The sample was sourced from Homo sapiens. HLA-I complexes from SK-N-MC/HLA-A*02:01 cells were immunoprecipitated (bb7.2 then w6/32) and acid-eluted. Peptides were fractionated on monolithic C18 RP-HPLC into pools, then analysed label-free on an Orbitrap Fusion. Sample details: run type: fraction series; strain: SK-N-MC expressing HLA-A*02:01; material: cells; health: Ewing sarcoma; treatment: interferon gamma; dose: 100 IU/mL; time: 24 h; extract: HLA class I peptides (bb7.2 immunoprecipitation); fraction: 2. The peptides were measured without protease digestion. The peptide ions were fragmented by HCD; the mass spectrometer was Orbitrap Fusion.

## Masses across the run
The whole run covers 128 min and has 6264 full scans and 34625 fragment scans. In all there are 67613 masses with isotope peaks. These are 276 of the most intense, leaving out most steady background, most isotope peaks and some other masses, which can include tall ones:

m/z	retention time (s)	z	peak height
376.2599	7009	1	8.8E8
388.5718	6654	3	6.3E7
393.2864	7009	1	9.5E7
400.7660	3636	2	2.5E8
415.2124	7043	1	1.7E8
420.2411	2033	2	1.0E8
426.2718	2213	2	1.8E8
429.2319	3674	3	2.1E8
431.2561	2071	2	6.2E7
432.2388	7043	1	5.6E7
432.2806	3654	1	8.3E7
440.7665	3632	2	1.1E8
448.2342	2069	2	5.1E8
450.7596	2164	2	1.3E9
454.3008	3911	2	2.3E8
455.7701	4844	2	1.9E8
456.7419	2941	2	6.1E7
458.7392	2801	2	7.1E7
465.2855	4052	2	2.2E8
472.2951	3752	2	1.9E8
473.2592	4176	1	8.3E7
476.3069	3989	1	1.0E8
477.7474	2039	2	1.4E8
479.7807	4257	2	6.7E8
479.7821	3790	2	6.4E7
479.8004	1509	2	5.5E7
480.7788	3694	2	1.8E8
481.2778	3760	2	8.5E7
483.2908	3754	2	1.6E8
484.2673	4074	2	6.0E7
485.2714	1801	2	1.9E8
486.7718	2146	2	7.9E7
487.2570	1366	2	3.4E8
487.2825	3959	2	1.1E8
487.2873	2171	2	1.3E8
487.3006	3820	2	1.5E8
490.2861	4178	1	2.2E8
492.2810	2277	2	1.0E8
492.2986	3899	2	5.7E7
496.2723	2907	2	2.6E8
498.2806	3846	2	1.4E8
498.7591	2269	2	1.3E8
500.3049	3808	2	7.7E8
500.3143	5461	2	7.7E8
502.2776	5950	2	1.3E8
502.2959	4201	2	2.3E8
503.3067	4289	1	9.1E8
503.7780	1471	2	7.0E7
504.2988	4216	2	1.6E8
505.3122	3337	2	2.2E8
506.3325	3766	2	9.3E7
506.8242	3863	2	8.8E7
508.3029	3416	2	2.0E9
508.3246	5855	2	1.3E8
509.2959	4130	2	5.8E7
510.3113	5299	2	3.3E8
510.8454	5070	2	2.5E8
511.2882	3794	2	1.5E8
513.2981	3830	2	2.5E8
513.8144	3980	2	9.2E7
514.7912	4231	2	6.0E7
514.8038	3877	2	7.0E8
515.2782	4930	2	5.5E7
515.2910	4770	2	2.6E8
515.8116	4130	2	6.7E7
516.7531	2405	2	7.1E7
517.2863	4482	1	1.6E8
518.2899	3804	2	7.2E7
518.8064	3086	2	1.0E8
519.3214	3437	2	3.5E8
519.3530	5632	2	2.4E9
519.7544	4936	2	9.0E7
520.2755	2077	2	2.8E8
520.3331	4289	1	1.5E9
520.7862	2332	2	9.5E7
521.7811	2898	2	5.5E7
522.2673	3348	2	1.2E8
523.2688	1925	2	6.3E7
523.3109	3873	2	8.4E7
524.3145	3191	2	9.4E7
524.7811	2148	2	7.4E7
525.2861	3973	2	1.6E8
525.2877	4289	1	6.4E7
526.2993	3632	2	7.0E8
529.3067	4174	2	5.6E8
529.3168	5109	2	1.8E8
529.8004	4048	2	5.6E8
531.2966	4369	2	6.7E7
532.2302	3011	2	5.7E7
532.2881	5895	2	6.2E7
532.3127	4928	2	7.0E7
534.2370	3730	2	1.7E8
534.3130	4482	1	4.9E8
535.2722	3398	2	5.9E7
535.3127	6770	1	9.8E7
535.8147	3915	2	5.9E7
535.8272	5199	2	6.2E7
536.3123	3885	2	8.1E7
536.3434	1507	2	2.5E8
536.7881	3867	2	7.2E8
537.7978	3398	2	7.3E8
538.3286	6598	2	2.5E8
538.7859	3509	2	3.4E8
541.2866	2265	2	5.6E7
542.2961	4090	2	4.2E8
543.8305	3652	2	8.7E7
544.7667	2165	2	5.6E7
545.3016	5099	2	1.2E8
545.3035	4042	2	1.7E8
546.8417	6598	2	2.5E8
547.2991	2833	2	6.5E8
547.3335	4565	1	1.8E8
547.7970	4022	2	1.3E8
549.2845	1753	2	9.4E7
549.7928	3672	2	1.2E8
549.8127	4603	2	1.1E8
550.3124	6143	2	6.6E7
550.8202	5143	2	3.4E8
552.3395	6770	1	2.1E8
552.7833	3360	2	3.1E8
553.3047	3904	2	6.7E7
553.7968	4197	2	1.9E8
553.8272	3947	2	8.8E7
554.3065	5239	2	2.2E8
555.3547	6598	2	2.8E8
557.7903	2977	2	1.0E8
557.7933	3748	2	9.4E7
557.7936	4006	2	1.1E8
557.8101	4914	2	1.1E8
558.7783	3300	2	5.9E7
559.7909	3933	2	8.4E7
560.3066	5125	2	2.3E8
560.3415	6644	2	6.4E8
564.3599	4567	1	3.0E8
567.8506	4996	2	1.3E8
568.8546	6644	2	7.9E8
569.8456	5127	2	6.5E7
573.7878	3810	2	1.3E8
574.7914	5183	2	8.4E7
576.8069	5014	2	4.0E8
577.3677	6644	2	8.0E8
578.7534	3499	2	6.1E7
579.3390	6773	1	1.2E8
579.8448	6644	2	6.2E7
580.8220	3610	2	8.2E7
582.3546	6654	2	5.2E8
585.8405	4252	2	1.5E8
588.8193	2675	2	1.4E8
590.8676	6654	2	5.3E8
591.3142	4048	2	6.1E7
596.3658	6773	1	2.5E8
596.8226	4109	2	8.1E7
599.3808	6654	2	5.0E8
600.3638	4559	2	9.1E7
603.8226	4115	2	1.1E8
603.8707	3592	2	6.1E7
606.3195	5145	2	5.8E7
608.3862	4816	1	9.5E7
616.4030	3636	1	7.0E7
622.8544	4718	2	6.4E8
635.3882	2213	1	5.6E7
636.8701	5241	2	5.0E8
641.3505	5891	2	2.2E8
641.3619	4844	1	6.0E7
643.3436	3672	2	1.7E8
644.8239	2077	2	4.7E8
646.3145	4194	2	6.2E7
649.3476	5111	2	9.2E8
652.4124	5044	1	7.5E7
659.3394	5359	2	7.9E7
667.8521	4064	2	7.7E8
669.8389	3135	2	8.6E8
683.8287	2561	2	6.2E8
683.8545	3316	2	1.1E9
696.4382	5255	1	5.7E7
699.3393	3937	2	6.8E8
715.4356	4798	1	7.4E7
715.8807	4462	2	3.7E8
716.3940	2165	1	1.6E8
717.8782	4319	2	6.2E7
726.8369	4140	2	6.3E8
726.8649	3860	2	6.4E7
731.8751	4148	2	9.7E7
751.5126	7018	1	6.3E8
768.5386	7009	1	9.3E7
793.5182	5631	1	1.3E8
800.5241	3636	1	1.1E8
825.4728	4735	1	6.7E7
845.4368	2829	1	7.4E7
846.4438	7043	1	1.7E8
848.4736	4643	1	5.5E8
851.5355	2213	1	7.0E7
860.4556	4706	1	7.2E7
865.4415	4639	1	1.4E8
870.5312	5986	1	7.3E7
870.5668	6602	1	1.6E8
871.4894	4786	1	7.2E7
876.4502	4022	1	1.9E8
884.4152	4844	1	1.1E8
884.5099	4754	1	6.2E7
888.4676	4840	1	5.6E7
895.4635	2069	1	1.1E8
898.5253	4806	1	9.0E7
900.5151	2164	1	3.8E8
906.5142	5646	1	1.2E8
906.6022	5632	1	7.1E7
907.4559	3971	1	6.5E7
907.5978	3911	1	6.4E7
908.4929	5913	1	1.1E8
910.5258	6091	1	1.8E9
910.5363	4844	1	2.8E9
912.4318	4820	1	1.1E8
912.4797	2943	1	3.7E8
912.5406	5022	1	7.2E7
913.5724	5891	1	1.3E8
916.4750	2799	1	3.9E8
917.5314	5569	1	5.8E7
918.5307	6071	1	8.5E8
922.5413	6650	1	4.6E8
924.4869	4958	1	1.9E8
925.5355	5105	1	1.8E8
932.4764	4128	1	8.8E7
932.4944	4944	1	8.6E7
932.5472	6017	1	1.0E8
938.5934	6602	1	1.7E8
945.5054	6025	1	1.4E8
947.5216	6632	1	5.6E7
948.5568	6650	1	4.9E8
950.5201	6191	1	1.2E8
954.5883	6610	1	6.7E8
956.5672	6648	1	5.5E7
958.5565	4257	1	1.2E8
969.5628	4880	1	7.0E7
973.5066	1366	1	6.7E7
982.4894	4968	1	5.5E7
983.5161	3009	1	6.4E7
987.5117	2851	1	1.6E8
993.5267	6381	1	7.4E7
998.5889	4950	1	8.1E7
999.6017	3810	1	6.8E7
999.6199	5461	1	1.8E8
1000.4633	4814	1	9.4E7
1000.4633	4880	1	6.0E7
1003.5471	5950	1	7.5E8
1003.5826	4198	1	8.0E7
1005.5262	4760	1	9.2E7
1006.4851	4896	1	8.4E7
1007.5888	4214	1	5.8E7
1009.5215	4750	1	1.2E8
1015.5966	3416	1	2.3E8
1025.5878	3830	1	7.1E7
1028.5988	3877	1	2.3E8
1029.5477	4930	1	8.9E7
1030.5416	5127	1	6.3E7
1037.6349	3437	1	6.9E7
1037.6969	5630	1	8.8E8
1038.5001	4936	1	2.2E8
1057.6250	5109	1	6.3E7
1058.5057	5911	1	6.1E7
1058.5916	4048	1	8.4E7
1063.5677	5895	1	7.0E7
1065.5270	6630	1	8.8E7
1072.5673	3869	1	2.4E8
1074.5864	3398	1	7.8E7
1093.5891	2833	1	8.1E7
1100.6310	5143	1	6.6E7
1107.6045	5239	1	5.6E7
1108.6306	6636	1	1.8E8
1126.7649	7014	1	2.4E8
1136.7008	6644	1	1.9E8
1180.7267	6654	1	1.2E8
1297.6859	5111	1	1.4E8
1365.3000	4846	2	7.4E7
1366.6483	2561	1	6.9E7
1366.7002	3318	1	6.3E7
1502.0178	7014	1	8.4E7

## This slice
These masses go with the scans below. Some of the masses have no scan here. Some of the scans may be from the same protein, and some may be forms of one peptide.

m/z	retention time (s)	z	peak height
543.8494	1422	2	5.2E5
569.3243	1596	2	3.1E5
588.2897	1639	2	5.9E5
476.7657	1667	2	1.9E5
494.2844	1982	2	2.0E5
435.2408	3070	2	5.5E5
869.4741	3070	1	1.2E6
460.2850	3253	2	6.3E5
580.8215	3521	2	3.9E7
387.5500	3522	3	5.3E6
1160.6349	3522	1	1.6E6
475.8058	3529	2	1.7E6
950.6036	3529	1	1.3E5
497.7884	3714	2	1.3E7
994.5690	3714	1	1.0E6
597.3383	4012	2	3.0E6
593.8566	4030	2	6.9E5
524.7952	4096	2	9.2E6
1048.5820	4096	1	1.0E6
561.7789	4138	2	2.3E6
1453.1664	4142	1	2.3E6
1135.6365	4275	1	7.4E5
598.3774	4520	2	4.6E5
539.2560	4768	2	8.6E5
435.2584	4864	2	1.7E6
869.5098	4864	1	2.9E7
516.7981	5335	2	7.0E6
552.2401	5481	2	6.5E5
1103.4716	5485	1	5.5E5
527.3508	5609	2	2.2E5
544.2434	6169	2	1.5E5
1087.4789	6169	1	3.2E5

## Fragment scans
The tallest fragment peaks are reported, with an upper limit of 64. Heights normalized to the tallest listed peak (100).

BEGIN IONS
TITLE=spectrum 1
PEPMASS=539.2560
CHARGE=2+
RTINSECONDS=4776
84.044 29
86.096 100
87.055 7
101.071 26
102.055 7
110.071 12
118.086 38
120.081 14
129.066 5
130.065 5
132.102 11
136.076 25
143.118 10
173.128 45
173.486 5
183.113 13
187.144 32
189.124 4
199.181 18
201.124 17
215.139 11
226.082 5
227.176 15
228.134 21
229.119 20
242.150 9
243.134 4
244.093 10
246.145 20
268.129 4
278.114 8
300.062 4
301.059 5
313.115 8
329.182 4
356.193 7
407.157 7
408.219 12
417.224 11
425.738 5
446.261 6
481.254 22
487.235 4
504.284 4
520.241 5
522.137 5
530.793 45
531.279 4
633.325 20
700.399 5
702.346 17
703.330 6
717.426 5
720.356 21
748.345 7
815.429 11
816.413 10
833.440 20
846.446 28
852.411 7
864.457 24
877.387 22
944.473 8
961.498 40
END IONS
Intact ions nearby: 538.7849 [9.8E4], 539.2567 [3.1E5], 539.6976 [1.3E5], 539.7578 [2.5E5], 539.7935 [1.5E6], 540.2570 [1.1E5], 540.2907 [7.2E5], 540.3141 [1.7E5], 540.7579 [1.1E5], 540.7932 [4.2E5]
Matches:
1. SLENFMHSL [99%]
Peak identities: immonium E-H2O at 84.04; immonium L/I at 86.10; immonium N at 87.06; immonium E at 102.06; immonium H at 110.07; immonium F at 120.08; y(1)+ at 132.10; a(2)+ at 173.13; b(2)-H2O+ at 183.11; b(2)+ at 201.12; y(3)+ at 356.19; y(4)+ at 487.24; y(6)+ at 748.35; y(7)+ at 877.39
Probably mixed in: LLYNESLQV [z=2] - y(1)+ at 118.09; b(2)+ at 227.18; y(2)+ at 246.15; y(4)+ at 446.26; b(4)+ at 504.28; b(5)+ at 633.33; b(6)+ at 720.36; b(7)+ at 833.44; y(7)+ at 852.41; b(8)+ at 961.50

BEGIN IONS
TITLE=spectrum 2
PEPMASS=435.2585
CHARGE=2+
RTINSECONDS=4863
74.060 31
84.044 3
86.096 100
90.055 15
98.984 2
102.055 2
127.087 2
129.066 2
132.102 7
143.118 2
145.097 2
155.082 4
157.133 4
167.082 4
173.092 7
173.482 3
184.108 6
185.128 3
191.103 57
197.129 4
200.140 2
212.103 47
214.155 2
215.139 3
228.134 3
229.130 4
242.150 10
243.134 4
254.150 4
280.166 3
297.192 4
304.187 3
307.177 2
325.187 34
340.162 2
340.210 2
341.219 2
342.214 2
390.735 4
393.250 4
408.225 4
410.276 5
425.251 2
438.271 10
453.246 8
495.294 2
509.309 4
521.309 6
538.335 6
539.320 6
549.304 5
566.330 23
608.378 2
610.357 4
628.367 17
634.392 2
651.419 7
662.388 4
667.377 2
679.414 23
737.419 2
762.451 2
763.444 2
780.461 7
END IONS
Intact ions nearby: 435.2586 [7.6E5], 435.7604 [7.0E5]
Matches:
1. AGIPNLITA [98%]
Peak identities: immonium T at 74.06; immonium L/I at 86.10; y(1)+ at 90.06; b(2)+ at 129.07; y(2)-H2O+ at 173.09; int. PN-CO at 184.11; y(2)+ at 191.10; int. IT-H2O at 197.13; int. NL-CO at 200.14; int. PN at 212.10; a(3)+ at 214.16; int. IT at 215.14; int. NL at 228.13; b(3)+ at 242.15; y(3)+ at 304.19; int. IPN at 325.19; int. NLI at 341.22; a(5)+ at 425.25; int. IPNL at 438.27; b(5)+ at 453.25; a(6)+ at 538.34; int. PNLIT at 539.32; b(6)-NH3+ at 549.30; b(6)+ at 566.33; y(6)-H2O+ at 610.36; y(6)+ at 628.37; a(7)+ at 651.42; b(7)-NH3+ at 662.39; b(7)+ at 679.41; b(8)-H2O+ at 762.45; b(8)+ at 780.46

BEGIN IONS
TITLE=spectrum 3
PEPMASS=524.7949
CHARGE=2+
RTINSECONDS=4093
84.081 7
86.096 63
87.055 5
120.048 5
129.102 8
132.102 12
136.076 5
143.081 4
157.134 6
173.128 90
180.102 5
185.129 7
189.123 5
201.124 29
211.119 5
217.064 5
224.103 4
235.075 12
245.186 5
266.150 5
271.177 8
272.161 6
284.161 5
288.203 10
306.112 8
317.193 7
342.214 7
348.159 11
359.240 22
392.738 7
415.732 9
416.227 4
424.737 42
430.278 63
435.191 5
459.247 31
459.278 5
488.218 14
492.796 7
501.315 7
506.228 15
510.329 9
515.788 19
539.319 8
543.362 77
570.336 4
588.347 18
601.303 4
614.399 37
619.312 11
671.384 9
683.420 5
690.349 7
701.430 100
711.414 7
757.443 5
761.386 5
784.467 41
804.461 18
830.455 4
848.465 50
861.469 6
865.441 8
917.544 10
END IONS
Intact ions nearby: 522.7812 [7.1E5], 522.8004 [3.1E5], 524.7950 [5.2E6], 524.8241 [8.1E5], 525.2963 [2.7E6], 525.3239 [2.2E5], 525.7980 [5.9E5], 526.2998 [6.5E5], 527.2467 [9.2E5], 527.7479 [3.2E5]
Matches:
1. SLM[+15.9949]SALAARL [99%]
Peak identities: immonium L/I at 86.10; y(1)+ at 132.10; int. AA at 143.08; int. AL-CO at 157.13; a(2)+ at 173.13; int. AL at 185.13; b(2)+ at 201.12; int. M[+15.9949]S-H2O at 217.06; int. M[+15.9949]S at 235.08; y(2)-NH3+ at 271.18; int. SAL at 272.16; b(3)-CH4SO+ at 284.16; y(2)+ at 288.20; int. M[+15.9949]SA at 306.11; y(3)-NH3+ at 342.21; b(3)+ at 348.16; y(3)+ at 359.24; y(8)-CH4SO++ at 392.74; y(8)-H2O++ at 415.73; y(8)-NH3++ at 416.23; y(8)++ at 424.74; y(4)+ at 430.28; b(4)+ at 435.19; b(9)++ at 459.25; b(5)-H2O+ at 488.22; precursor-CH4SO++ at 492.80; b(5)+ at 506.23; precursor-H2O++ at 515.79; y(5)+ at 543.36; b(6)-H2O+ at 601.30; y(6)+ at 614.40; b(6)+ at 619.31; y(7)-H2O+ at 683.42; b(7)+ at 690.35; y(7)+ at 701.43; b(8)+ at 761.39; y(8)-CH4SO+ at 784.47; y(8)-H2O+ at 830.46; y(8)+ at 848.47

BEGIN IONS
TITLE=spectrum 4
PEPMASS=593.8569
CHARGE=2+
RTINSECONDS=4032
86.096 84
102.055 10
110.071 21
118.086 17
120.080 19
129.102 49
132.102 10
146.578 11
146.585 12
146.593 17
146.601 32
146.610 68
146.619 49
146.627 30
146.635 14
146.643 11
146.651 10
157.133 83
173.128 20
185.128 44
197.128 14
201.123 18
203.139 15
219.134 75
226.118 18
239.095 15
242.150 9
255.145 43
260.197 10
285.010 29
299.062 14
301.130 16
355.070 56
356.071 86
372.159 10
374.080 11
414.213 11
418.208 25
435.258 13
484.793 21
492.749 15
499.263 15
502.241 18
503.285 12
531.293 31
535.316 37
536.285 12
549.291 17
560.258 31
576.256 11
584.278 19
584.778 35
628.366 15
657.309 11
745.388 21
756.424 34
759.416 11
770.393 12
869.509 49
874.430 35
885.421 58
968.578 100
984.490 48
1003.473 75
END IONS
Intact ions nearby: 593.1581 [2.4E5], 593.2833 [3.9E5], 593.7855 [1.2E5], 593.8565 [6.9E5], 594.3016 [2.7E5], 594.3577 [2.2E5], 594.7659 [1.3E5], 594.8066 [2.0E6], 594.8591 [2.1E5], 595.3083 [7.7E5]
Matches:
1. KVAESLQLVTV [99%]
Peak identities: immonium L/I at 86.10; immonium E at 102.06; y(1)+ at 118.09; y(2)-H2O+ at 201.12; y(2)+ at 219.13; b(8)++ at 435.26; b(9)++ at 484.79; b(10)++ at 535.32; b(6)+ at 628.37; b(7)+ at 756.42; b(8)+ at 869.51; b(9)+ at 968.58

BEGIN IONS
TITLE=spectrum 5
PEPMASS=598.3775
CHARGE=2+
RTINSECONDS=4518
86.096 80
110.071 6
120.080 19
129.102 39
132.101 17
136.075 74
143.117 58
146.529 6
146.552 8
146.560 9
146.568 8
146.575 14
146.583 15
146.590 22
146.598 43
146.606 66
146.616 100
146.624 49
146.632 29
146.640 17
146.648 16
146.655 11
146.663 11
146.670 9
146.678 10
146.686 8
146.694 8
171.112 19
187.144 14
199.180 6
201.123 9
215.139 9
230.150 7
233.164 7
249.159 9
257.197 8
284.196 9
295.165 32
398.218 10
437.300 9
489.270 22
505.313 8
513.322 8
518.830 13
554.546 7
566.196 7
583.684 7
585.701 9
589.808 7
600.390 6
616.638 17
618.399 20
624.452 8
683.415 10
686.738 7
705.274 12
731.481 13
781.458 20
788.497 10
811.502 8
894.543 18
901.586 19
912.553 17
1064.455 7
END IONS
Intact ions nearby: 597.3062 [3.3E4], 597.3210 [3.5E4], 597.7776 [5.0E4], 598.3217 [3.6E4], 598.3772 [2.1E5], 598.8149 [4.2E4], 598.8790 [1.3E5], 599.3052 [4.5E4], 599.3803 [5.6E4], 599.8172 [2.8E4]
Matches:
1. GLLTKKFIYL [99%]
Peak identities: immonium L/I at 86.10; immonium F at 120.08; y(1)+ at 132.10; immonium Y at 136.08; a(2)+ at 143.12; b(2)+ at 171.11; b(3)+ at 284.20; y(2)+ at 295.17; int. TKKF at 505.31; y(8)++ at 513.32; y(5)+ at 683.42; b(7)+ at 788.50; y(6)+ at 811.50; y(7)-H2O+ at 894.54; b(8)+ at 901.59; y(7)+ at 912.55

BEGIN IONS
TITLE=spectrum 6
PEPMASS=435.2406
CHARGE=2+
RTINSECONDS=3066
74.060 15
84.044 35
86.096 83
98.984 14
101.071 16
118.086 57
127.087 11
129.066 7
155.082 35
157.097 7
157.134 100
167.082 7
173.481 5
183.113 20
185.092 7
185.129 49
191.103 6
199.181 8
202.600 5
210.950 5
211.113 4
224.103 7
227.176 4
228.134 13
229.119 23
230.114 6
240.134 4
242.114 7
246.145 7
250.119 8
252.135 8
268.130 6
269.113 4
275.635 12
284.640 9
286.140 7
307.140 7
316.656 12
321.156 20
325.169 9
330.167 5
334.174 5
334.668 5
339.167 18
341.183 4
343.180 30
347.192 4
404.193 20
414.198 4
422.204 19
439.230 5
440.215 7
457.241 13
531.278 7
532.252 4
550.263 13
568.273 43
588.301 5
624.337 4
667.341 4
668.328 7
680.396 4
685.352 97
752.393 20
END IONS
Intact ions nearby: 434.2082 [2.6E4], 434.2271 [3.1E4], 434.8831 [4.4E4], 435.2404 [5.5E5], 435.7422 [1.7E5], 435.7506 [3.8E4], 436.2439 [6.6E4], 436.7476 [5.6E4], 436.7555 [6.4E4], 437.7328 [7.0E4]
Matches:
1. ALPGPSTQV [99%]
Peak identities: immonium T at 74.06; immonium Q-NH3 at 84.04; immonium L/I at 86.10; immonium Q at 101.07; y(1)+ at 118.09; int. PG-CO at 127.09; int. PG at 155.08; int. PS-CO at 157.10; a(2)+ at 157.13; int. PS-H2O at 167.08; int. PS at 185.09; b(2)+ at 185.13; int. GPS-H2O at 224.10; y(2)-H2O+ at 228.13; y(2)-NH3+ at 229.12; int. TQ at 230.11; int. GPS at 242.11; y(2)+ at 246.15; int. PGP at 252.14; int. PST-H2O at 268.13; int. PST at 286.14; y(3)-NH3+ at 330.17; int. PGPS at 339.17; y(3)+ at 347.19; int. PSTQ at 414.20; int. PGPST at 440.22; y(5)+ at 531.28; int. PGPSTQ at 568.27; y(6)+ at 588.30; b(7)+ at 624.34; y(7)-H2O+ at 667.34; y(7)-NH3+ at 668.33; y(7)+ at 685.35; b(8)+ at 752.39

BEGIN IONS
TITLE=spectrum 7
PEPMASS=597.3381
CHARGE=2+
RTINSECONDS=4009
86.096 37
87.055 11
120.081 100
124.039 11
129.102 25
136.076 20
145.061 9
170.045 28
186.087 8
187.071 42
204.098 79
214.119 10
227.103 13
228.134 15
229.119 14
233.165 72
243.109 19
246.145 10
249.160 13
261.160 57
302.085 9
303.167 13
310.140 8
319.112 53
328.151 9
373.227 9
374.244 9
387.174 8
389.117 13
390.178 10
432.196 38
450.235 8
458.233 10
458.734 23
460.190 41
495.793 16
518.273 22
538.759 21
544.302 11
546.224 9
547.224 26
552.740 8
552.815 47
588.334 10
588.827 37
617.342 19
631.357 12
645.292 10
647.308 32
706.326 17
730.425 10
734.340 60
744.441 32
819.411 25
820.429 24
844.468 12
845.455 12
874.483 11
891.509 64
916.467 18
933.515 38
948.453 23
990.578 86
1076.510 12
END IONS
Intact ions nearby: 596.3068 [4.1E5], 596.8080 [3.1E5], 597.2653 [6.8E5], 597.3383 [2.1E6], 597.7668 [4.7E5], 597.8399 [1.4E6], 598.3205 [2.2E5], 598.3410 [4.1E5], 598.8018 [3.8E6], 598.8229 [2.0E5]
Matches:
1. FLIKNGAFVNA [99%]
Peak identities: immonium L/I at 86.10; immonium N at 87.06; immonium F at 120.08; y(2)-H2O+ at 186.09; y(2)-NH3+ at 187.07; y(2)+ at 204.10; int. VN at 214.12; a(2)+ at 233.17; int. NGA at 243.11; b(2)+ at 261.16; y(3)+ at 303.17; b(3)+ at 374.24; int. NGAF at 390.18; y(4)+ at 450.24; b(9)++ at 495.79; b(10)-NH3++ at 544.30; b(10)++ at 552.82; precursor-H2O++ at 588.33; precursor-NH3++ at 588.83; b(7)+ at 744.44; y(8)+ at 820.43; b(8)-NH3+ at 874.48; b(8)+ at 891.51; y(9)+ at 933.52; b(9)+ at 990.58
Probably mixed in: KMISMDIEQV [z=2] - y(2)+ at 246.15; b(3)+ at 373.23; b(6)+ at 706.33; y(6)+ at 734.34; b(7)+ at 819.41; b(8)+ at 948.45; b(9)+ at 1076.51

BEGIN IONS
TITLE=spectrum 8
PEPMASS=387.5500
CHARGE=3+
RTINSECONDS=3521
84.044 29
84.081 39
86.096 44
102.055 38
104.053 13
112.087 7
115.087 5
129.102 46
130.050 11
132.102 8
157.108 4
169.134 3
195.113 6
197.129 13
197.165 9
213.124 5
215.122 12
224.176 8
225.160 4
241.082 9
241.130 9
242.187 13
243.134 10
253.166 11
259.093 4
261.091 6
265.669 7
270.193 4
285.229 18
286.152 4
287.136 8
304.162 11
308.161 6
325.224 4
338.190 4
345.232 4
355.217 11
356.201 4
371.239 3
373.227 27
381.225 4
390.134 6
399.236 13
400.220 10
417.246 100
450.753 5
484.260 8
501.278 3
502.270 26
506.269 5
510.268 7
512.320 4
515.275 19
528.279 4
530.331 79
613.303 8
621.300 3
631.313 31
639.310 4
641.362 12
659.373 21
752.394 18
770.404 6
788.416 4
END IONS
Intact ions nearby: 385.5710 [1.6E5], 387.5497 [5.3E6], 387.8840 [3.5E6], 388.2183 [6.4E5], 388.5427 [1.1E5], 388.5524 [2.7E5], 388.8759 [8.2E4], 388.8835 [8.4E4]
Matches:
1. KLMEEIREL [99%]
Peak identities: immonium E-H2O at 84.04; immonium K-NH3 at 84.08; immonium L/I at 86.10; immonium E at 102.06; immonium M at 104.05; immonium R-NH3 at 112.09; y(1)+ at 132.10; b(2)-H2O+ at 224.18; b(2)-NH3+ at 225.16; int. EE-H2O at 241.08; b(2)+ at 242.19; y(2)-H2O+ at 243.13; int. EE at 259.09; int. ME at 261.09; y(4)++ at 265.67; int. IR at 270.19; int. RE at 286.15; a(3)+ at 345.23; b(3)-H2O+ at 355.22; b(3)-NH3+ at 356.20; b(3)+ at 373.23; int. MEE at 390.13; y(3)-H2O+ at 399.24; y(3)-NH3+ at 400.22; y(3)+ at 417.25; b(7)++ at 450.75; b(4)-H2O+ at 484.26; b(4)+ at 502.27; b(8)-H2O++ at 506.27; y(4)-H2O+ at 512.32; b(8)++ at 515.28; int. EEIR at 528.28; y(4)+ at 530.33; b(5)-H2O+ at 613.30; b(5)+ at 631.31; y(5)-H2O+ at 641.36; y(5)+ at 659.37; y(6)-H2O+ at 770.40; y(6)+ at 788.42

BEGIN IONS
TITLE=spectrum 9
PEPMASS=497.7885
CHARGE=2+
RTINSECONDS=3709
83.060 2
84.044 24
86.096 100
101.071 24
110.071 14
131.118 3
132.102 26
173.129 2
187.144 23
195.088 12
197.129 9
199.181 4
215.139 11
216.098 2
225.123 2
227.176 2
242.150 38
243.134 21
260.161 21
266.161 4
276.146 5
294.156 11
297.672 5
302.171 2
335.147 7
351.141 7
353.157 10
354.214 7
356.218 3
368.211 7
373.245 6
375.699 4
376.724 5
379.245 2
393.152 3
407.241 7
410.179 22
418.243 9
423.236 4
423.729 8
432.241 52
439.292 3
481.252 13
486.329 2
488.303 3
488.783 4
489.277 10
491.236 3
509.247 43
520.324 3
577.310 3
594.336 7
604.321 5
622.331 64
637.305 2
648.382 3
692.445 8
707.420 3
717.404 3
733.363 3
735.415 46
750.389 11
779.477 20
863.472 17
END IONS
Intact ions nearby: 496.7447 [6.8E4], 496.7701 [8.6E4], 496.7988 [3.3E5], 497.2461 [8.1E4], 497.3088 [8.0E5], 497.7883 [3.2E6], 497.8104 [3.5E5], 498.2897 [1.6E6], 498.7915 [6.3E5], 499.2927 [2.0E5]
Matches:
1. SQHGVIIQL [99%]
Peak identities: immonium Q-NH3 at 84.04; immonium L/I at 86.10; immonium Q at 101.07; immonium H at 110.07; y(1)+ at 132.10; int. HG at 195.09; int. II-CO at 199.18; b(2)+ at 216.10; int. II at 227.18; y(2)-H2O+ at 242.15; y(2)-NH3+ at 243.13; y(2)+ at 260.16; int. HGV at 294.16; b(3)-H2O+ at 335.15; b(3)+ at 353.16; y(3)-NH3+ at 356.22; b(7)++ at 368.21; y(3)+ at 373.25; b(4)-NH3+ at 393.15; int. HGVI at 407.24; b(4)+ at 410.18; b(8)-H2O++ at 423.24; b(8)-NH3++ at 423.73; b(8)++ at 432.24; a(5)+ at 481.25; y(4)+ at 486.33; precursor-H2O++ at 488.78; precursor-NH3++ at 489.28; b(5)-H2O+ at 491.24; b(5)+ at 509.25; a(6)+ at 594.34; b(6)-H2O+ at 604.32; b(6)+ at 622.33; a(7)+ at 707.42; b(7)-H2O+ at 717.40; b(7)+ at 735.42; y(7)+ at 779.48; b(8)+ at 863.47

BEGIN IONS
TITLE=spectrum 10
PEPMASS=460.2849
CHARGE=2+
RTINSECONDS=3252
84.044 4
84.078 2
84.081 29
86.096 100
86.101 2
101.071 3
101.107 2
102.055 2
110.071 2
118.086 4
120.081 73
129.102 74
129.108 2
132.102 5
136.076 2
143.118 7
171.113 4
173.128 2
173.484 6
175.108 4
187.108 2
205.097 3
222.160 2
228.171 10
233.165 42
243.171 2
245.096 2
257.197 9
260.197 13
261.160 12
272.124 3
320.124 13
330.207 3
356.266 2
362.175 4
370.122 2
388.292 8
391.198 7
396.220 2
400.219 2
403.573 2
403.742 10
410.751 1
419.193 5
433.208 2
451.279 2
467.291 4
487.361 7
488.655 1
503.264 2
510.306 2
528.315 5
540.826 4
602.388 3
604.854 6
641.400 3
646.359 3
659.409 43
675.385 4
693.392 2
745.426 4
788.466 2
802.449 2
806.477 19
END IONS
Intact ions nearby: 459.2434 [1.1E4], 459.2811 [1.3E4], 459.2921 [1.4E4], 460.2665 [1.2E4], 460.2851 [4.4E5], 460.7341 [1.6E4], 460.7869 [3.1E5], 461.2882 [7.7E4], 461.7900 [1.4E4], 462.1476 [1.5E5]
Matches:
1. LFGDVKKL [99%]
Peak identities: immonium K-NH3 at 84.08; immonium L/I at 86.10; immonium K at 101.11; immonium F at 120.08; y(1)+ at 132.10; int. FG at 205.10; int. VK at 228.17; a(2)+ at 233.17; y(2)-NH3+ at 243.17; int. KK at 257.20; y(2)+ at 260.20; b(2)+ at 261.16; int. GDV at 272.12; int. FGD at 320.12; y(6)++ at 330.21; int. VKK at 356.27; y(3)+ at 388.29; int. GDVK at 400.22; y(7)++ at 403.74; int. FGDV at 419.19; b(4)+ at 433.21; precursor-H2O++ at 451.28; y(4)+ at 487.36; y(5)+ at 602.39; y(6)-H2O+ at 641.40; y(6)+ at 659.41; b(7)+ at 788.47; y(7)+ at 806.48

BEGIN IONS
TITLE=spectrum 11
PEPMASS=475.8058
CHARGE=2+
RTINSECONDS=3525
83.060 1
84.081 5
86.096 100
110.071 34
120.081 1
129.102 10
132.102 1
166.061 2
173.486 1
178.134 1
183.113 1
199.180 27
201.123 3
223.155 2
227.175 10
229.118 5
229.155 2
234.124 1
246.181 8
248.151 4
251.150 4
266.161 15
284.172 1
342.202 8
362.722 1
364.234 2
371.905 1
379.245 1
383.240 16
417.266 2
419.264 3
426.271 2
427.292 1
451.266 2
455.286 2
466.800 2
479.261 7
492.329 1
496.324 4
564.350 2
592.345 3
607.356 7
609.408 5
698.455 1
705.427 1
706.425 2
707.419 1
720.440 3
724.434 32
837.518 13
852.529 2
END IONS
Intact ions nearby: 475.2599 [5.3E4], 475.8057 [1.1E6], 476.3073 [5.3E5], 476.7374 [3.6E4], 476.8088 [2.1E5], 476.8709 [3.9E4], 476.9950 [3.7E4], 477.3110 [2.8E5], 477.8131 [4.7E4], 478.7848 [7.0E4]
Matches:
1. ILDLIHKV [99%]
Peak identities: immonium K-NH3 at 84.08; immonium L/I at 86.10; immonium H at 110.07; a(2)+ at 199.18; int. LD-CO at 201.12; int. IH-CO at 223.16; b(2)+ at 227.18; int. LD at 229.12; y(2)-NH3+ at 229.16; y(2)+ at 246.18; int. IH at 251.15; int. HK at 266.16; b(3)+ at 342.20; y(6)++ at 362.72; int. LIH at 364.23; int. IHK at 379.25; y(3)+ at 383.24; b(7)++ at 417.27; y(7)++ at 419.26; a(4)+ at 427.29; b(4)+ at 455.29; precursor-H2O++ at 466.80; int. DLIH at 479.26; int. LIHK at 492.33; y(4)+ at 496.32; y(5)+ at 609.41; b(6)+ at 705.43; y(6)-H2O+ at 706.43; y(6)+ at 724.43; y(7)+ at 837.52

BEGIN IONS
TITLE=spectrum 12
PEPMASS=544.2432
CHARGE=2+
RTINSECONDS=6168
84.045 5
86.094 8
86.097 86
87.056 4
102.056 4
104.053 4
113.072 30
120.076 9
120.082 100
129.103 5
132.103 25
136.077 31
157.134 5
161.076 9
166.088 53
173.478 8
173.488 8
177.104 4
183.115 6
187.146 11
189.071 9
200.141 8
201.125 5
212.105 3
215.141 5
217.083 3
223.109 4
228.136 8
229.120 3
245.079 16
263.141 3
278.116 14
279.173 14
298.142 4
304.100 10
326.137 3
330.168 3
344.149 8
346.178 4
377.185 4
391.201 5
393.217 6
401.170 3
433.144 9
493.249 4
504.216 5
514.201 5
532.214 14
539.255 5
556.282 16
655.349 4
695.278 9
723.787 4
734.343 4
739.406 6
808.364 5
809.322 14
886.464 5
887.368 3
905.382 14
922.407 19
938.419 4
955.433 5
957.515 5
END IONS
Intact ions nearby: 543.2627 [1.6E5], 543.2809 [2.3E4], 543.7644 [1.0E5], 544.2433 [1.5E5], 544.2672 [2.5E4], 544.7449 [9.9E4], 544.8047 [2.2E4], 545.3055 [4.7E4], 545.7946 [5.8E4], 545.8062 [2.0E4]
Matches:
1. GMDEVYNLF [99%]
Peak identities: immonium E-H2O at 84.05; immonium L/I at 86.10; immonium N at 87.06; immonium E at 102.06; immonium M at 104.05; immonium F at 120.08; immonium Y at 136.08; a(2)+ at 161.08; y(1)+ at 166.09; b(2)+ at 189.07; int. NL-CO at 200.14; int. EV-CO at 201.13; int. DE-CO at 217.08; int. NL at 228.14; int. EV at 229.12; int. DE at 245.08; int. VY at 263.14; int. YN at 278.12; y(2)+ at 279.17; b(3)+ at 304.10; int. DEV-H2O at 326.14; int. DEV at 344.15; int. VYN at 377.19; int. YNL at 391.20; y(3)+ at 393.22; b(4)+ at 433.14; a(5)+ at 504.22; b(5)-H2O+ at 514.20; b(5)+ at 532.21; y(4)-NH3+ at 539.26; y(4)+ at 556.28; y(5)+ at 655.35; b(6)+ at 695.28; b(7)+ at 809.32; b(8)-NH3+ at 905.38; b(8)+ at 922.41

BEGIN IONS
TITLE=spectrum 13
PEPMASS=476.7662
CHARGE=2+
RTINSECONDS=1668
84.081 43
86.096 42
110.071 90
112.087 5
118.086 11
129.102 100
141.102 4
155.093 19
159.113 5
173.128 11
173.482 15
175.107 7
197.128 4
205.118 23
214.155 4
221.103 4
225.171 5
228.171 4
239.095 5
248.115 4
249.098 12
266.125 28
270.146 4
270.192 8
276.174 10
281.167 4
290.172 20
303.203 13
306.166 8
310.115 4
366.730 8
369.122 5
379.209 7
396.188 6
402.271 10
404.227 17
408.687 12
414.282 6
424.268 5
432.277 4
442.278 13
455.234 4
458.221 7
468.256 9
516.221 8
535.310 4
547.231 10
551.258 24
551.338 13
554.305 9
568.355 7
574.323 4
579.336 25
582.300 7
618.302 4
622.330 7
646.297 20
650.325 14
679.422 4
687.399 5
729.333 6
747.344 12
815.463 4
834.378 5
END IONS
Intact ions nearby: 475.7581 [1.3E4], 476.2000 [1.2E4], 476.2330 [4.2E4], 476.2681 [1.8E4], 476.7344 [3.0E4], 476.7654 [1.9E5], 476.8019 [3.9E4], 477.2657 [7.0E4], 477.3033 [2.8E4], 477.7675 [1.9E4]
Matches:
1. HQIGDVKGV [99%]
Peak identities: immonium K-NH3 at 84.08; immonium L/I at 86.10; immonium H at 110.07; y(1)+ at 118.09; y(2)+ at 175.11; b(2)-H2O+ at 248.12; b(2)-NH3+ at 249.10; b(2)+ at 266.13; y(3)+ at 303.20; b(3)+ at 379.21; y(4)+ at 402.27; precursor-NH3++ at 468.26; b(5)+ at 551.26; y(6)+ at 574.32; a(6)+ at 622.33; b(6)+ at 650.33; y(7)+ at 687.40; y(8)+ at 815.46

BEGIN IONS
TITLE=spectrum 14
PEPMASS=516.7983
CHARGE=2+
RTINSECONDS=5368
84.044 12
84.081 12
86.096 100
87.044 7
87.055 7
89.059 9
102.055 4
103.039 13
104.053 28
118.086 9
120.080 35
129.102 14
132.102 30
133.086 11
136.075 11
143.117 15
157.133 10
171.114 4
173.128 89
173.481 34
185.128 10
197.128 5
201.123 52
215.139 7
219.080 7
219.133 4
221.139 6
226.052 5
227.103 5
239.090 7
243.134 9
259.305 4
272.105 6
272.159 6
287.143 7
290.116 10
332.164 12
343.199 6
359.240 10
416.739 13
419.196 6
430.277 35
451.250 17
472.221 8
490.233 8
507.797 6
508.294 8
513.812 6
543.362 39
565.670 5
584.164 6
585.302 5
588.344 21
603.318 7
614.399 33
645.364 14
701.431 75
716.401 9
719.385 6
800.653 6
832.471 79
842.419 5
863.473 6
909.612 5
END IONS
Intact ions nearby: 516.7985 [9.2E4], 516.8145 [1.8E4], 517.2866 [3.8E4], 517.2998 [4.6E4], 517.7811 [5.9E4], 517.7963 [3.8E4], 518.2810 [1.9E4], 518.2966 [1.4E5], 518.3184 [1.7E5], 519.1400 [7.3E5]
Relative to scan 3, this peptide measures about 15.99 Da lighter. The peaks in common include that scan's b(2)+, y(1)+, y(3)+, y(4)+, y(5)+, y(6)+ and y(7)+. Moved by the same mass, divided by the ion's charge: that scan's b(3)+ to 332.16, b(4)+ to 419.20, b(5)+ to 490.23, b(6)+ to 603.32, b(9)++ to 451.25.
Matches:
1. SLMSALAARL [99%]
Peak identities: immonium L/I at 86.10; immonium M at 104.05; y(1)+ at 132.10; int. AL-CO at 157.13; a(2)+ at 173.13; int. AL at 185.13; b(2)+ at 201.12; int. MS at 219.08; int. MSA-H2O at 272.11; int. SAL at 272.16; int. MSA at 290.12; b(3)+ at 332.16; int. SALA at 343.20; y(3)+ at 359.24; y(8)++ at 416.74; b(4)+ at 419.20; y(4)+ at 430.28; b(9)++ at 451.25; b(5)-H2O+ at 472.22; b(5)+ at 490.23; precursor-H2O++ at 507.80; y(5)+ at 543.36; b(6)-H2O+ at 585.30; b(6)+ at 603.32; y(6)+ at 614.40; y(7)+ at 701.43; y(8)+ at 832.47

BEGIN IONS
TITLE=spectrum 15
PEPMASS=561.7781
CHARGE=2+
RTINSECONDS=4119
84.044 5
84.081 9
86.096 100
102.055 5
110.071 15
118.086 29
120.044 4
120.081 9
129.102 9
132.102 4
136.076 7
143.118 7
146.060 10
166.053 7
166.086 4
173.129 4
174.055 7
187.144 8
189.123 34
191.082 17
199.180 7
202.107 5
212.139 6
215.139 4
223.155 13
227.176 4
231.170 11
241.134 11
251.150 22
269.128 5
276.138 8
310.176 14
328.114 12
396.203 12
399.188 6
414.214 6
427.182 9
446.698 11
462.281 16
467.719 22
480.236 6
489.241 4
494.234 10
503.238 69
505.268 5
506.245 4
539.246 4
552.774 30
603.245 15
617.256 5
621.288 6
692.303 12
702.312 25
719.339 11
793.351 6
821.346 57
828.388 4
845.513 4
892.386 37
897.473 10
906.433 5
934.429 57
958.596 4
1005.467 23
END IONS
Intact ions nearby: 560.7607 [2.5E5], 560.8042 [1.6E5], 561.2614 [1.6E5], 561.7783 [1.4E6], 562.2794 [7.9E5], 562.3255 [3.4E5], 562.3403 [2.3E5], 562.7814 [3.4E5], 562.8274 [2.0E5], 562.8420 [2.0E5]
Matches:
1. HLYYDEIAV [99%]
Peak identities: immonium E-H2O at 84.04; immonium L/I at 86.10; immonium E at 102.06; immonium H at 110.07; y(1)+ at 118.09; immonium Y at 136.08; y(2)+ at 189.12; a(2)+ at 223.16; b(2)+ at 251.15; b(3)-H2O+ at 396.20; b(3)+ at 414.21; b(7)++ at 467.72; b(8)-H2O++ at 494.23; b(8)++ at 503.24; precursor-H2O++ at 552.77; b(5)+ at 692.30; a(6)+ at 793.35; b(6)+ at 821.35; a(7)+ at 906.43; b(7)+ at 934.43; b(8)+ at 1005.47

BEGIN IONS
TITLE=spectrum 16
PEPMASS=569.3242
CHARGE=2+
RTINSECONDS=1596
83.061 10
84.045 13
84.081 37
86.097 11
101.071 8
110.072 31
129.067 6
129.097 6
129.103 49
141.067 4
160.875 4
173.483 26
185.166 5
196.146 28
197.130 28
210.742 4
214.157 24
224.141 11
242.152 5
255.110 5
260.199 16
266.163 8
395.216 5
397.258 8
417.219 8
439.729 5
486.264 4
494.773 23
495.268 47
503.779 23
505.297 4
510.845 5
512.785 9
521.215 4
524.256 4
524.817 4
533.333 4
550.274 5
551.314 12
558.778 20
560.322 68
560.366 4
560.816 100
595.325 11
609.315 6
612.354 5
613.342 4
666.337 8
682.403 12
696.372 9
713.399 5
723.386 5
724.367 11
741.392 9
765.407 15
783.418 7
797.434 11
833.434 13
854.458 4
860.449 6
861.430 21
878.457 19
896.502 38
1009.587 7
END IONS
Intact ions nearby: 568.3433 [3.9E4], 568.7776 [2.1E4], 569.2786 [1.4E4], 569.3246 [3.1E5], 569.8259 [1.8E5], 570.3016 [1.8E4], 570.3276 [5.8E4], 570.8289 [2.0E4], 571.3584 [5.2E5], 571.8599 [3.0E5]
Matches:
1. QLVDREHKL [99%]
Peak identities: immonium E-H2O at 84.05; immonium K-NH3 at 84.08; immonium L/I at 86.10; a(1)+ at 101.07; immonium H at 110.07; a(2)+ at 214.16; b(2)-H2O+ at 224.14; b(2)+ at 242.15; y(2)+ at 260.20; int. HK at 266.16; y(3)+ at 397.26; b(7)++ at 439.73; b(8)-H2O++ at 494.77; b(8)-NH3++ at 495.27; b(8)++ at 503.78; y(8)++ at 505.30; precursor-H2O++ at 560.32; precursor-NH3++ at 560.82; b(5)-NH3+ at 595.33; b(5)+ at 612.35; y(5)+ at 682.40; a(6)+ at 713.40; b(6)-H2O+ at 723.39; b(6)-NH3+ at 724.37; b(6)+ at 741.39; y(6)+ at 797.43; b(7)-H2O+ at 860.45; b(7)-NH3+ at 861.43; b(7)+ at 878.46; y(7)+ at 896.50; y(8)+ at 1009.59

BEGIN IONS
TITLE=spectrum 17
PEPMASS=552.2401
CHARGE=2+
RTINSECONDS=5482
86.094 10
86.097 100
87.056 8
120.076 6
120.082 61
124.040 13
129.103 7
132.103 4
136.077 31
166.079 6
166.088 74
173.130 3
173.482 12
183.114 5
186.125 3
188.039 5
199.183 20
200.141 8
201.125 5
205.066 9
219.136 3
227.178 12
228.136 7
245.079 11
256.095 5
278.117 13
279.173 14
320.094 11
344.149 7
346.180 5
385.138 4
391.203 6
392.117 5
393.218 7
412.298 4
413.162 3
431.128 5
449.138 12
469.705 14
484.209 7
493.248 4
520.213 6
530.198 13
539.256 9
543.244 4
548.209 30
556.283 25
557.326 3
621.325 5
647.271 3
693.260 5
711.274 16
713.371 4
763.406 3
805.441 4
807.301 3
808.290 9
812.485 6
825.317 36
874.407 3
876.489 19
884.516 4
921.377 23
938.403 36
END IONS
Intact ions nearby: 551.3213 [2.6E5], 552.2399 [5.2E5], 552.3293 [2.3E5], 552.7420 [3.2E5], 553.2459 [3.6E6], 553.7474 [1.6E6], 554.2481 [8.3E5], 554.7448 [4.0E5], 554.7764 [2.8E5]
Compared with scan 12, this peptide measures about 15.99 Da heavier. Shared peaks include scan 12's y(1)+, y(2)+, y(3)+ and y(4)+. Moved by the same mass: that scan's b(2)+ to 205.07, b(3)+ to 320.09, b(4)+ to 449.14, b(5)+ to 548.21, b(6)+ to 711.27.
Matches:
1. GM[+15.9949]DEVYNLF [99%]
Peak identities: immonium L/I at 86.10; immonium N at 87.06; immonium F at 120.08; immonium Y at 136.08; y(1)+ at 166.09; int. NL-CO at 200.14; b(2)+ at 205.07; int. NL at 228.14; int. DE at 245.08; b(3)-CH4SO+ at 256.10; int. YN at 278.12; y(2)+ at 279.17; b(3)+ at 320.09; int. DEV at 344.15; b(4)-CH4SO+ at 385.14; int. YNL at 391.20; int. M[+15.9949]DE at 392.12; y(3)+ at 393.22; b(4)-H2O+ at 431.13; b(4)+ at 449.14; b(5)-CH4SO+ at 484.21; a(5)+ at 520.21; b(5)-H2O+ at 530.20; y(4)-NH3+ at 539.26; precursor-H2O++ at 543.24; b(5)+ at 548.21; y(4)+ at 556.28; b(6)-CH4SO+ at 647.27; b(6)-H2O+ at 693.26; b(6)+ at 711.27; b(7)-H2O+ at 807.30; b(7)-NH3+ at 808.29; b(7)+ at 825.32; b(8)-CH4SO+ at 874.41; b(8)-NH3+ at 921.38; b(8)+ at 938.40

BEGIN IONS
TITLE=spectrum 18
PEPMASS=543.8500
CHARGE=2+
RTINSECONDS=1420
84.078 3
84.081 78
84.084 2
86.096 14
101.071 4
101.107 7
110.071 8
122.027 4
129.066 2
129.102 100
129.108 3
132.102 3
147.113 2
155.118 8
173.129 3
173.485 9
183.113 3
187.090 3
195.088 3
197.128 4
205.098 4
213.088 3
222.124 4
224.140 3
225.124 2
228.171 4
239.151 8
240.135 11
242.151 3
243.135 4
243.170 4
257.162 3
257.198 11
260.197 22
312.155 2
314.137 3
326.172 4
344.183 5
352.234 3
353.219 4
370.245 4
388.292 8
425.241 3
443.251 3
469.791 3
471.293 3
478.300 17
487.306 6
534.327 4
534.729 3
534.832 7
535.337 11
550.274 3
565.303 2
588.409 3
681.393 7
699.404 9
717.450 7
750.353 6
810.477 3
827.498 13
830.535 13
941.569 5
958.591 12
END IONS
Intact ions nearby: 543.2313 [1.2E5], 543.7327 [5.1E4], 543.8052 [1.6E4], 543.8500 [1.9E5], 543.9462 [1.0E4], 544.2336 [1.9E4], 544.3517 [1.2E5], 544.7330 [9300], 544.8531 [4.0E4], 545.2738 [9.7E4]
Matches:
1. KQIETVKKL [99%]
Peak identities: immonium K-NH3 at 84.08; immonium L/I at 86.10; immonium Q at 101.07; a(1)+ at 101.11; y(1)+ at 132.10; b(2)-H2O+ at 239.15; b(2)-NH3+ at 240.14; y(2)-NH3+ at 243.17; b(2)+ at 257.16; y(2)+ at 260.20; int. IET-H2O at 326.17; int. IET at 344.18; b(3)-H2O+ at 352.23; b(3)-NH3+ at 353.22; b(3)+ at 370.25; y(3)+ at 388.29; int. IETV at 443.25; b(8)-NH3++ at 469.79; b(8)++ at 478.30; precursor-NH3++ at 535.34; y(5)+ at 588.41; b(6)-H2O+ at 681.39; b(6)+ at 699.40; y(6)+ at 717.45; b(7)-NH3+ at 810.48; b(7)+ at 827.50; y(7)+ at 830.54; y(8)-NH3+ at 941.57; y(8)+ at 958.59

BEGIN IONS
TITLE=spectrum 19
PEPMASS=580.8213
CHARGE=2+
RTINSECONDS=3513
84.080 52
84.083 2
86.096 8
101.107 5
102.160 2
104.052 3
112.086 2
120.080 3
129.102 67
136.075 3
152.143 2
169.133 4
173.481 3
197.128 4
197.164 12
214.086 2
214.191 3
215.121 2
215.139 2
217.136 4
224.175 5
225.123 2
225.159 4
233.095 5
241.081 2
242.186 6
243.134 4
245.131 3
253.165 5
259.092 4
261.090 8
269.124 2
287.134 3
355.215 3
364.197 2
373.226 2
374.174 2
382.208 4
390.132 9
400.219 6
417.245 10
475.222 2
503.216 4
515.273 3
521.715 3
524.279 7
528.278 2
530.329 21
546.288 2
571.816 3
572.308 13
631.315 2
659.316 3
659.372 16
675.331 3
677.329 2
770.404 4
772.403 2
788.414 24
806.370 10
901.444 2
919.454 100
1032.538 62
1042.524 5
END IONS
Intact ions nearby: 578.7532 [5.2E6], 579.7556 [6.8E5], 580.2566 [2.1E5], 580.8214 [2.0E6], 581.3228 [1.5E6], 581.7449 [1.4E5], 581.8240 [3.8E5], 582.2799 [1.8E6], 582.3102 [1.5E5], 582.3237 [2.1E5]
The same neutral mass as scan 8, at another charge and at about the same time. Recurring here: scan 8's b(2)+, b(3)+, b(5)+, b(8)++, y(3)+, y(4)+, y(5)+ and y(6)+.
Matches:
1. KLMEEIREL [99%]
Peak identities: immonium K-NH3 at 84.08; immonium L/I at 86.10; a(1)+ at 101.11; immonium M at 104.05; immonium R-NH3 at 112.09; a(2)+ at 214.19; int. LM-CO at 217.14; b(2)-H2O+ at 224.18; b(2)-NH3+ at 225.16; int. ME-CO at 233.10; int. EE-H2O at 241.08; b(2)+ at 242.19; y(2)-H2O+ at 243.13; int. LM at 245.13; int. EE at 259.09; int. ME at 261.09; b(3)-H2O+ at 355.22; b(3)+ at 373.23; int. LME at 374.17; int. MEE at 390.13; y(3)-NH3+ at 400.22; y(3)+ at 417.25; int. LMEE at 503.22; b(8)++ at 515.27; int. EEIR at 528.28; y(4)+ at 530.33; precursor-H2O++ at 571.82; precursor-NH3++ at 572.31; b(5)+ at 631.32; y(5)+ at 659.37; y(6)-H2O+ at 770.40; y(6)+ at 788.41; y(7)-H2O+ at 901.44; y(7)+ at 919.45; y(8)+ at 1032.54

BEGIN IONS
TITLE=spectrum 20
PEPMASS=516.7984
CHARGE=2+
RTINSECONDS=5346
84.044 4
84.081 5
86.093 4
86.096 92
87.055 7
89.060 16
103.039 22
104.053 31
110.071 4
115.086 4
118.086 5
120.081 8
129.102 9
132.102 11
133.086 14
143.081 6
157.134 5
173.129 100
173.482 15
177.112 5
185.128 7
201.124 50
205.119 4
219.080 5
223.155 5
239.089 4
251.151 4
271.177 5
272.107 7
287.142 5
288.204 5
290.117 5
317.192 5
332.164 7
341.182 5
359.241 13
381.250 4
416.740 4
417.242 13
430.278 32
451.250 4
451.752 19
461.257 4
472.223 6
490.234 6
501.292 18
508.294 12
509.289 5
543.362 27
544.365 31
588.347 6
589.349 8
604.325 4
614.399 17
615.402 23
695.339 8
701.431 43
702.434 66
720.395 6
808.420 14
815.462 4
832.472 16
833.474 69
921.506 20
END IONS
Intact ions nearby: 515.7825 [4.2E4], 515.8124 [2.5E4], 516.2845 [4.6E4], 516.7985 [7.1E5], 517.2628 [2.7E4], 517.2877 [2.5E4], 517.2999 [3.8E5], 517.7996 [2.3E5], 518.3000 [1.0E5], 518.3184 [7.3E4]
Same precursor as scan 14 and at about the same time. The peaks in common include scan 14's y(1)+, y(3)+, y(4)+, y(5)+, y(6)+, y(7)+, y(8)+ and y(8)++.
Matches:
1. SLMSALAARL [99%]
Peak identities: immonium L/I at 86.10; immonium M at 104.05; int. AA-CO at 115.09; y(1)+ at 132.10; int. AA at 143.08; int. AL-CO at 157.13; a(2)+ at 173.13; int. AL at 185.13; b(2)+ at 201.12; int. MS at 219.08; y(2)-NH3+ at 271.18; int. MSA-H2O at 272.11; y(2)+ at 288.20; int. MSA at 290.12; b(3)+ at 332.16; y(3)+ at 359.24; y(8)++ at 416.74; y(4)+ at 430.28; b(9)++ at 451.25; b(5)-H2O+ at 472.22; b(5)+ at 490.23; y(5)+ at 543.36; y(6)+ at 614.40; y(7)+ at 701.43; y(8)+ at 832.47

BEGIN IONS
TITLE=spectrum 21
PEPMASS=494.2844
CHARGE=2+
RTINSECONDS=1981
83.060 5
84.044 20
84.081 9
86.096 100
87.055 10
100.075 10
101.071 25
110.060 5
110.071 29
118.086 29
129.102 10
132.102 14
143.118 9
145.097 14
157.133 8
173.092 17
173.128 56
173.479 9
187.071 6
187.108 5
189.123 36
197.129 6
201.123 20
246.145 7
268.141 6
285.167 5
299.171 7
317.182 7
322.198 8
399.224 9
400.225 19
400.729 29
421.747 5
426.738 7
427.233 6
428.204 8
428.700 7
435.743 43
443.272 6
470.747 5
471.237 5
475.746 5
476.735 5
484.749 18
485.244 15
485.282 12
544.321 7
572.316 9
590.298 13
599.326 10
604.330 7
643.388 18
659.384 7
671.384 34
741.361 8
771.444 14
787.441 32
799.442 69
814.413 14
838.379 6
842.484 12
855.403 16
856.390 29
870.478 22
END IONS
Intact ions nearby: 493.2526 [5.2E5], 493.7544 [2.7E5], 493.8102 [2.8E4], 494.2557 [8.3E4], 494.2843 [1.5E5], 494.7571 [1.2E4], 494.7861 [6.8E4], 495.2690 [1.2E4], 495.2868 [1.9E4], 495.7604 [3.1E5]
Matches:
1. SLQRSVQAV [99%]
Peak identities: immonium Q-NH3 at 84.04; immonium L/I at 86.10; y(1)-H2O+ at 100.08; immonium Q at 101.07; y(1)+ at 118.09; a(2)+ at 173.13; int. SV at 187.11; y(2)+ at 189.12; b(2)+ at 201.12; int. QR at 285.17; y(3)-H2O+ at 299.17; y(3)+ at 317.18; y(4)-NH3+ at 399.22; b(7)++ at 400.23; b(8)-H2O++ at 426.74; b(8)-NH3++ at 427.23; b(8)++ at 435.74; b(4)+ at 485.28; a(5)+ at 544.32; b(5)+ at 572.32; a(6)+ at 643.39; y(6)+ at 659.38; b(6)+ at 671.38; a(7)+ at 771.44; y(7)+ at 787.44; b(7)+ at 799.44; a(8)+ at 842.48; b(8)+ at 870.48

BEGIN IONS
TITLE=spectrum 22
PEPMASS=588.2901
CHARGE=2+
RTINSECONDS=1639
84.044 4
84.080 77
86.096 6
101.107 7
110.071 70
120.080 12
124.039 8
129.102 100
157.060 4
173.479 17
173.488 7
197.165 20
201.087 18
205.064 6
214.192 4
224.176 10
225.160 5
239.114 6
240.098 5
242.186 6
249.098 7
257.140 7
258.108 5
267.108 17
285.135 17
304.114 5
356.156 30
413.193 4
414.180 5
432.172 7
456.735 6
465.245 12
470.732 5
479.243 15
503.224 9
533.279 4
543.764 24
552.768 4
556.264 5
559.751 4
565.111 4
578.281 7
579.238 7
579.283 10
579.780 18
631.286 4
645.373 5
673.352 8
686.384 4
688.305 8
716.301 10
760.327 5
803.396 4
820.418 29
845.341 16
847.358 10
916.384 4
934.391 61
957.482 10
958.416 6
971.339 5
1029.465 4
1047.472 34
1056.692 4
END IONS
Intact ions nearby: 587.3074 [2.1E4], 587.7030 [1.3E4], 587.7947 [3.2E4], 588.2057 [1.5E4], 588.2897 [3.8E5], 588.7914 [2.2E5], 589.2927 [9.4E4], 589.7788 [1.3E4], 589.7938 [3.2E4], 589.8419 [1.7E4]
Matches:
1. KLSSEQFHEA [99%]
Peak identities: immonium E-H2O at 84.04; immonium K-NH3 at 84.08; immonium L/I at 86.10; a(1)+ at 101.11; immonium H at 110.07; immonium F at 120.08; y(2)-H2O+ at 201.09; a(2)+ at 214.19; b(2)-H2O+ at 224.18; b(2)-NH3+ at 225.16; int. HE-CO at 239.11; int. EQ-H2O at 240.10; b(2)+ at 242.19; int. HE-H2O at 249.10; int. FH-CO at 257.14; int. EQ at 258.11; int. HE at 267.11; int. FH at 285.14; int. SSE at 304.11; y(3)+ at 356.16; int. QFH at 413.19; int. FHE at 414.18; int. SSEQ at 432.17; b(8)-NH3++ at 470.73; b(8)++ at 479.24; y(4)+ at 503.22; b(9)++ at 543.76; precursor-H2O++ at 579.28; precursor-NH3++ at 579.78; y(5)+ at 631.29; b(6)+ at 673.35; y(6)+ at 760.33; b(7)-NH3+ at 803.40; b(7)+ at 820.42; y(7)+ at 847.36; y(8)-H2O+ at 916.38; y(8)+ at 934.39; b(8)+ at 957.48; y(9)-H2O+ at 1029.47; y(9)+ at 1047.47

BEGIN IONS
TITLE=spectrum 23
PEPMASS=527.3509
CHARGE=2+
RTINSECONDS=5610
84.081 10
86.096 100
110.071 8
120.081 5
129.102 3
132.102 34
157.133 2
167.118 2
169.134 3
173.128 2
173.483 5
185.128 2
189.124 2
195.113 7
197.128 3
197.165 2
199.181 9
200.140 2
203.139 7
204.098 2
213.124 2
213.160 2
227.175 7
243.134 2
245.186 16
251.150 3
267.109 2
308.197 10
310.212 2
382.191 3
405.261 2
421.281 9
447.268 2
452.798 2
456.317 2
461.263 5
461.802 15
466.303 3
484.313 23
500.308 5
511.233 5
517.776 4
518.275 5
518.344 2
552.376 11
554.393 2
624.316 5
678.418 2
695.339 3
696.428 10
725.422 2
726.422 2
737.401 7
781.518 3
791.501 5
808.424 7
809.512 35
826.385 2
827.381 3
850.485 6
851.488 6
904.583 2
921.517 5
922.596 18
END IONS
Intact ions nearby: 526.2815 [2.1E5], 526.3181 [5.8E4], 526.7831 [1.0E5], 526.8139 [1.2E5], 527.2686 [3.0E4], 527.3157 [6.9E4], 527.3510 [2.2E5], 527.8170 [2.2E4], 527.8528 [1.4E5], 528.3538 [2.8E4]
Matches:
1. VLSSLPVLLL [95%]
Peak identities: immonium L/I at 86.10; y(1)+ at 132.10; int. PV-CO at 169.13; int. PV at 197.13; b(2)+ at 213.16; y(2)-H2O+ at 227.18; y(2)+ at 245.19; int. LPV at 310.21; b(5)+ at 500.31; precursor-H2O++ at 518.34; y(5)+ at 554.39; b(7)-H2O+ at 678.42; b(7)+ at 696.43; a(8)+ at 781.52; b(8)-H2O+ at 791.50; b(8)+ at 809.51; b(9)-H2O+ at 904.58; b(9)+ at 922.60

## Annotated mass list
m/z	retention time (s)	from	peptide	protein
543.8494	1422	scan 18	KQIETVKKL	CIP2A
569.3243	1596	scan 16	QLVDREHKL	CIP2A
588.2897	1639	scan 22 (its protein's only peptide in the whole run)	KLSSEQFHEA	CHCHD6 (rests on one peptide)
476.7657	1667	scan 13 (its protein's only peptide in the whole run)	HQIGDVKGV	KDM5C (rests on one peptide)
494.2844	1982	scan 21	SLQRSVQAV	MYCBP2
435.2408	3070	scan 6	ALPGPSTQV	MYCBP2
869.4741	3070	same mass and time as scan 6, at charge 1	ALPGPSTQV	MYCBP2
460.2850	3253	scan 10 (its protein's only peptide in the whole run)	LFGDVKKL	MAGED2 (rests on one peptide)
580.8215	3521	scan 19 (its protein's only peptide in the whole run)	KLMEEIREL	ZNF644 (rests on one peptide)
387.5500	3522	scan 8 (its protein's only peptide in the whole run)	KLMEEIREL	ZNF644 (rests on one peptide)
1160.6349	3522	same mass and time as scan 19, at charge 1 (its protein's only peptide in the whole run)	KLMEEIREL	ZNF644 (rests on one peptide)
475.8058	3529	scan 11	ILDLIHKV	BTAF1
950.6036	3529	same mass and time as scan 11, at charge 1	ILDLIHKV	BTAF1
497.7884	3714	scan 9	SQHGVIIQL	ANKFY1
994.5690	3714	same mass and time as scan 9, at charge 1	SQHGVIIQL	ANKFY1
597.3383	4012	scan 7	FLIKNGAFVNA	ANKFY1
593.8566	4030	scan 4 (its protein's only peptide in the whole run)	KVAESLQLVTV	DPAGT1 (rests on one peptide)
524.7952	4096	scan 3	SLM[+15.9949]SALAARL	MTHFD2
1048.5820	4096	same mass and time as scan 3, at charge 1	SLM[+15.9949]SALAARL	MTHFD2
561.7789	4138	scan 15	HLYYDEIAV	BTAF1
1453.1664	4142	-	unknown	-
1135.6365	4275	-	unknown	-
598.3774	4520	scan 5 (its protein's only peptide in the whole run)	GLLTKKFIYL	E2F2 (rests on one peptide)
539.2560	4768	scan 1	SLENFMHSL	BTAF1
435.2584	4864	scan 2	AGIPNLITA	MTHFD2
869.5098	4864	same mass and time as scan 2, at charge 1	AGIPNLITA	MTHFD2
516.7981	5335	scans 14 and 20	SLMSALAARL	MTHFD2
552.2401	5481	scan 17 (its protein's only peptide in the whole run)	GM[+15.9949]DEVYNLF	SIN3A (rests on one peptide)
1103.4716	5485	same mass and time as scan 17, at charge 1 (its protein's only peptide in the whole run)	GM[+15.9949]DEVYNLF	SIN3A (rests on one peptide)
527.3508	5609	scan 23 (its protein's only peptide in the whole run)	VLSSLPVLLL	NID2 (rests on one peptide)
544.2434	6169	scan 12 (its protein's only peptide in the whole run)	GMDEVYNLF	SIN3A (rests on one peptide)
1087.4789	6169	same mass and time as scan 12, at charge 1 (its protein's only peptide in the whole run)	GMDEVYNLF	SIN3A (rests on one peptide)

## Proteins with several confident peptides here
- Scans 1, 11 and 15: 3 peptides of TATA-binding protein-associated factor 172 (BTAF1, O14981). These scans cover residues 579-586, 761-769 and 1840-1848 of its 1849 residues.
- Scans 2, 3, 14 and 20: 2 peptides of Bifunctional methylenetetrahydrofolate dehydrogenase/cyclohydrolase, mitochondrial (MTHFD2, P13995). These scans cover residues 5-14 and 254-262 of its 350 residues.
- Scans 6 and 21: 2 peptides of E3 ubiquitin-protein ligase MYCBP2 (MYCBP2, O75592). These scans cover residues 322-330 and 988-996 of its 4678 residues.
- Scans 7 and 9: 2 peptides of Rabankyrin-5 (ANKFY1, Q9P2R3). These scans cover residues 307-317 and 813-821 of its 1169 residues.
- Scans 16 and 18: 2 peptides of Protein CIP2A (CIP2A, Q8TCG1). These scans cover residues 757-765 and 793-801 of its 905 residues.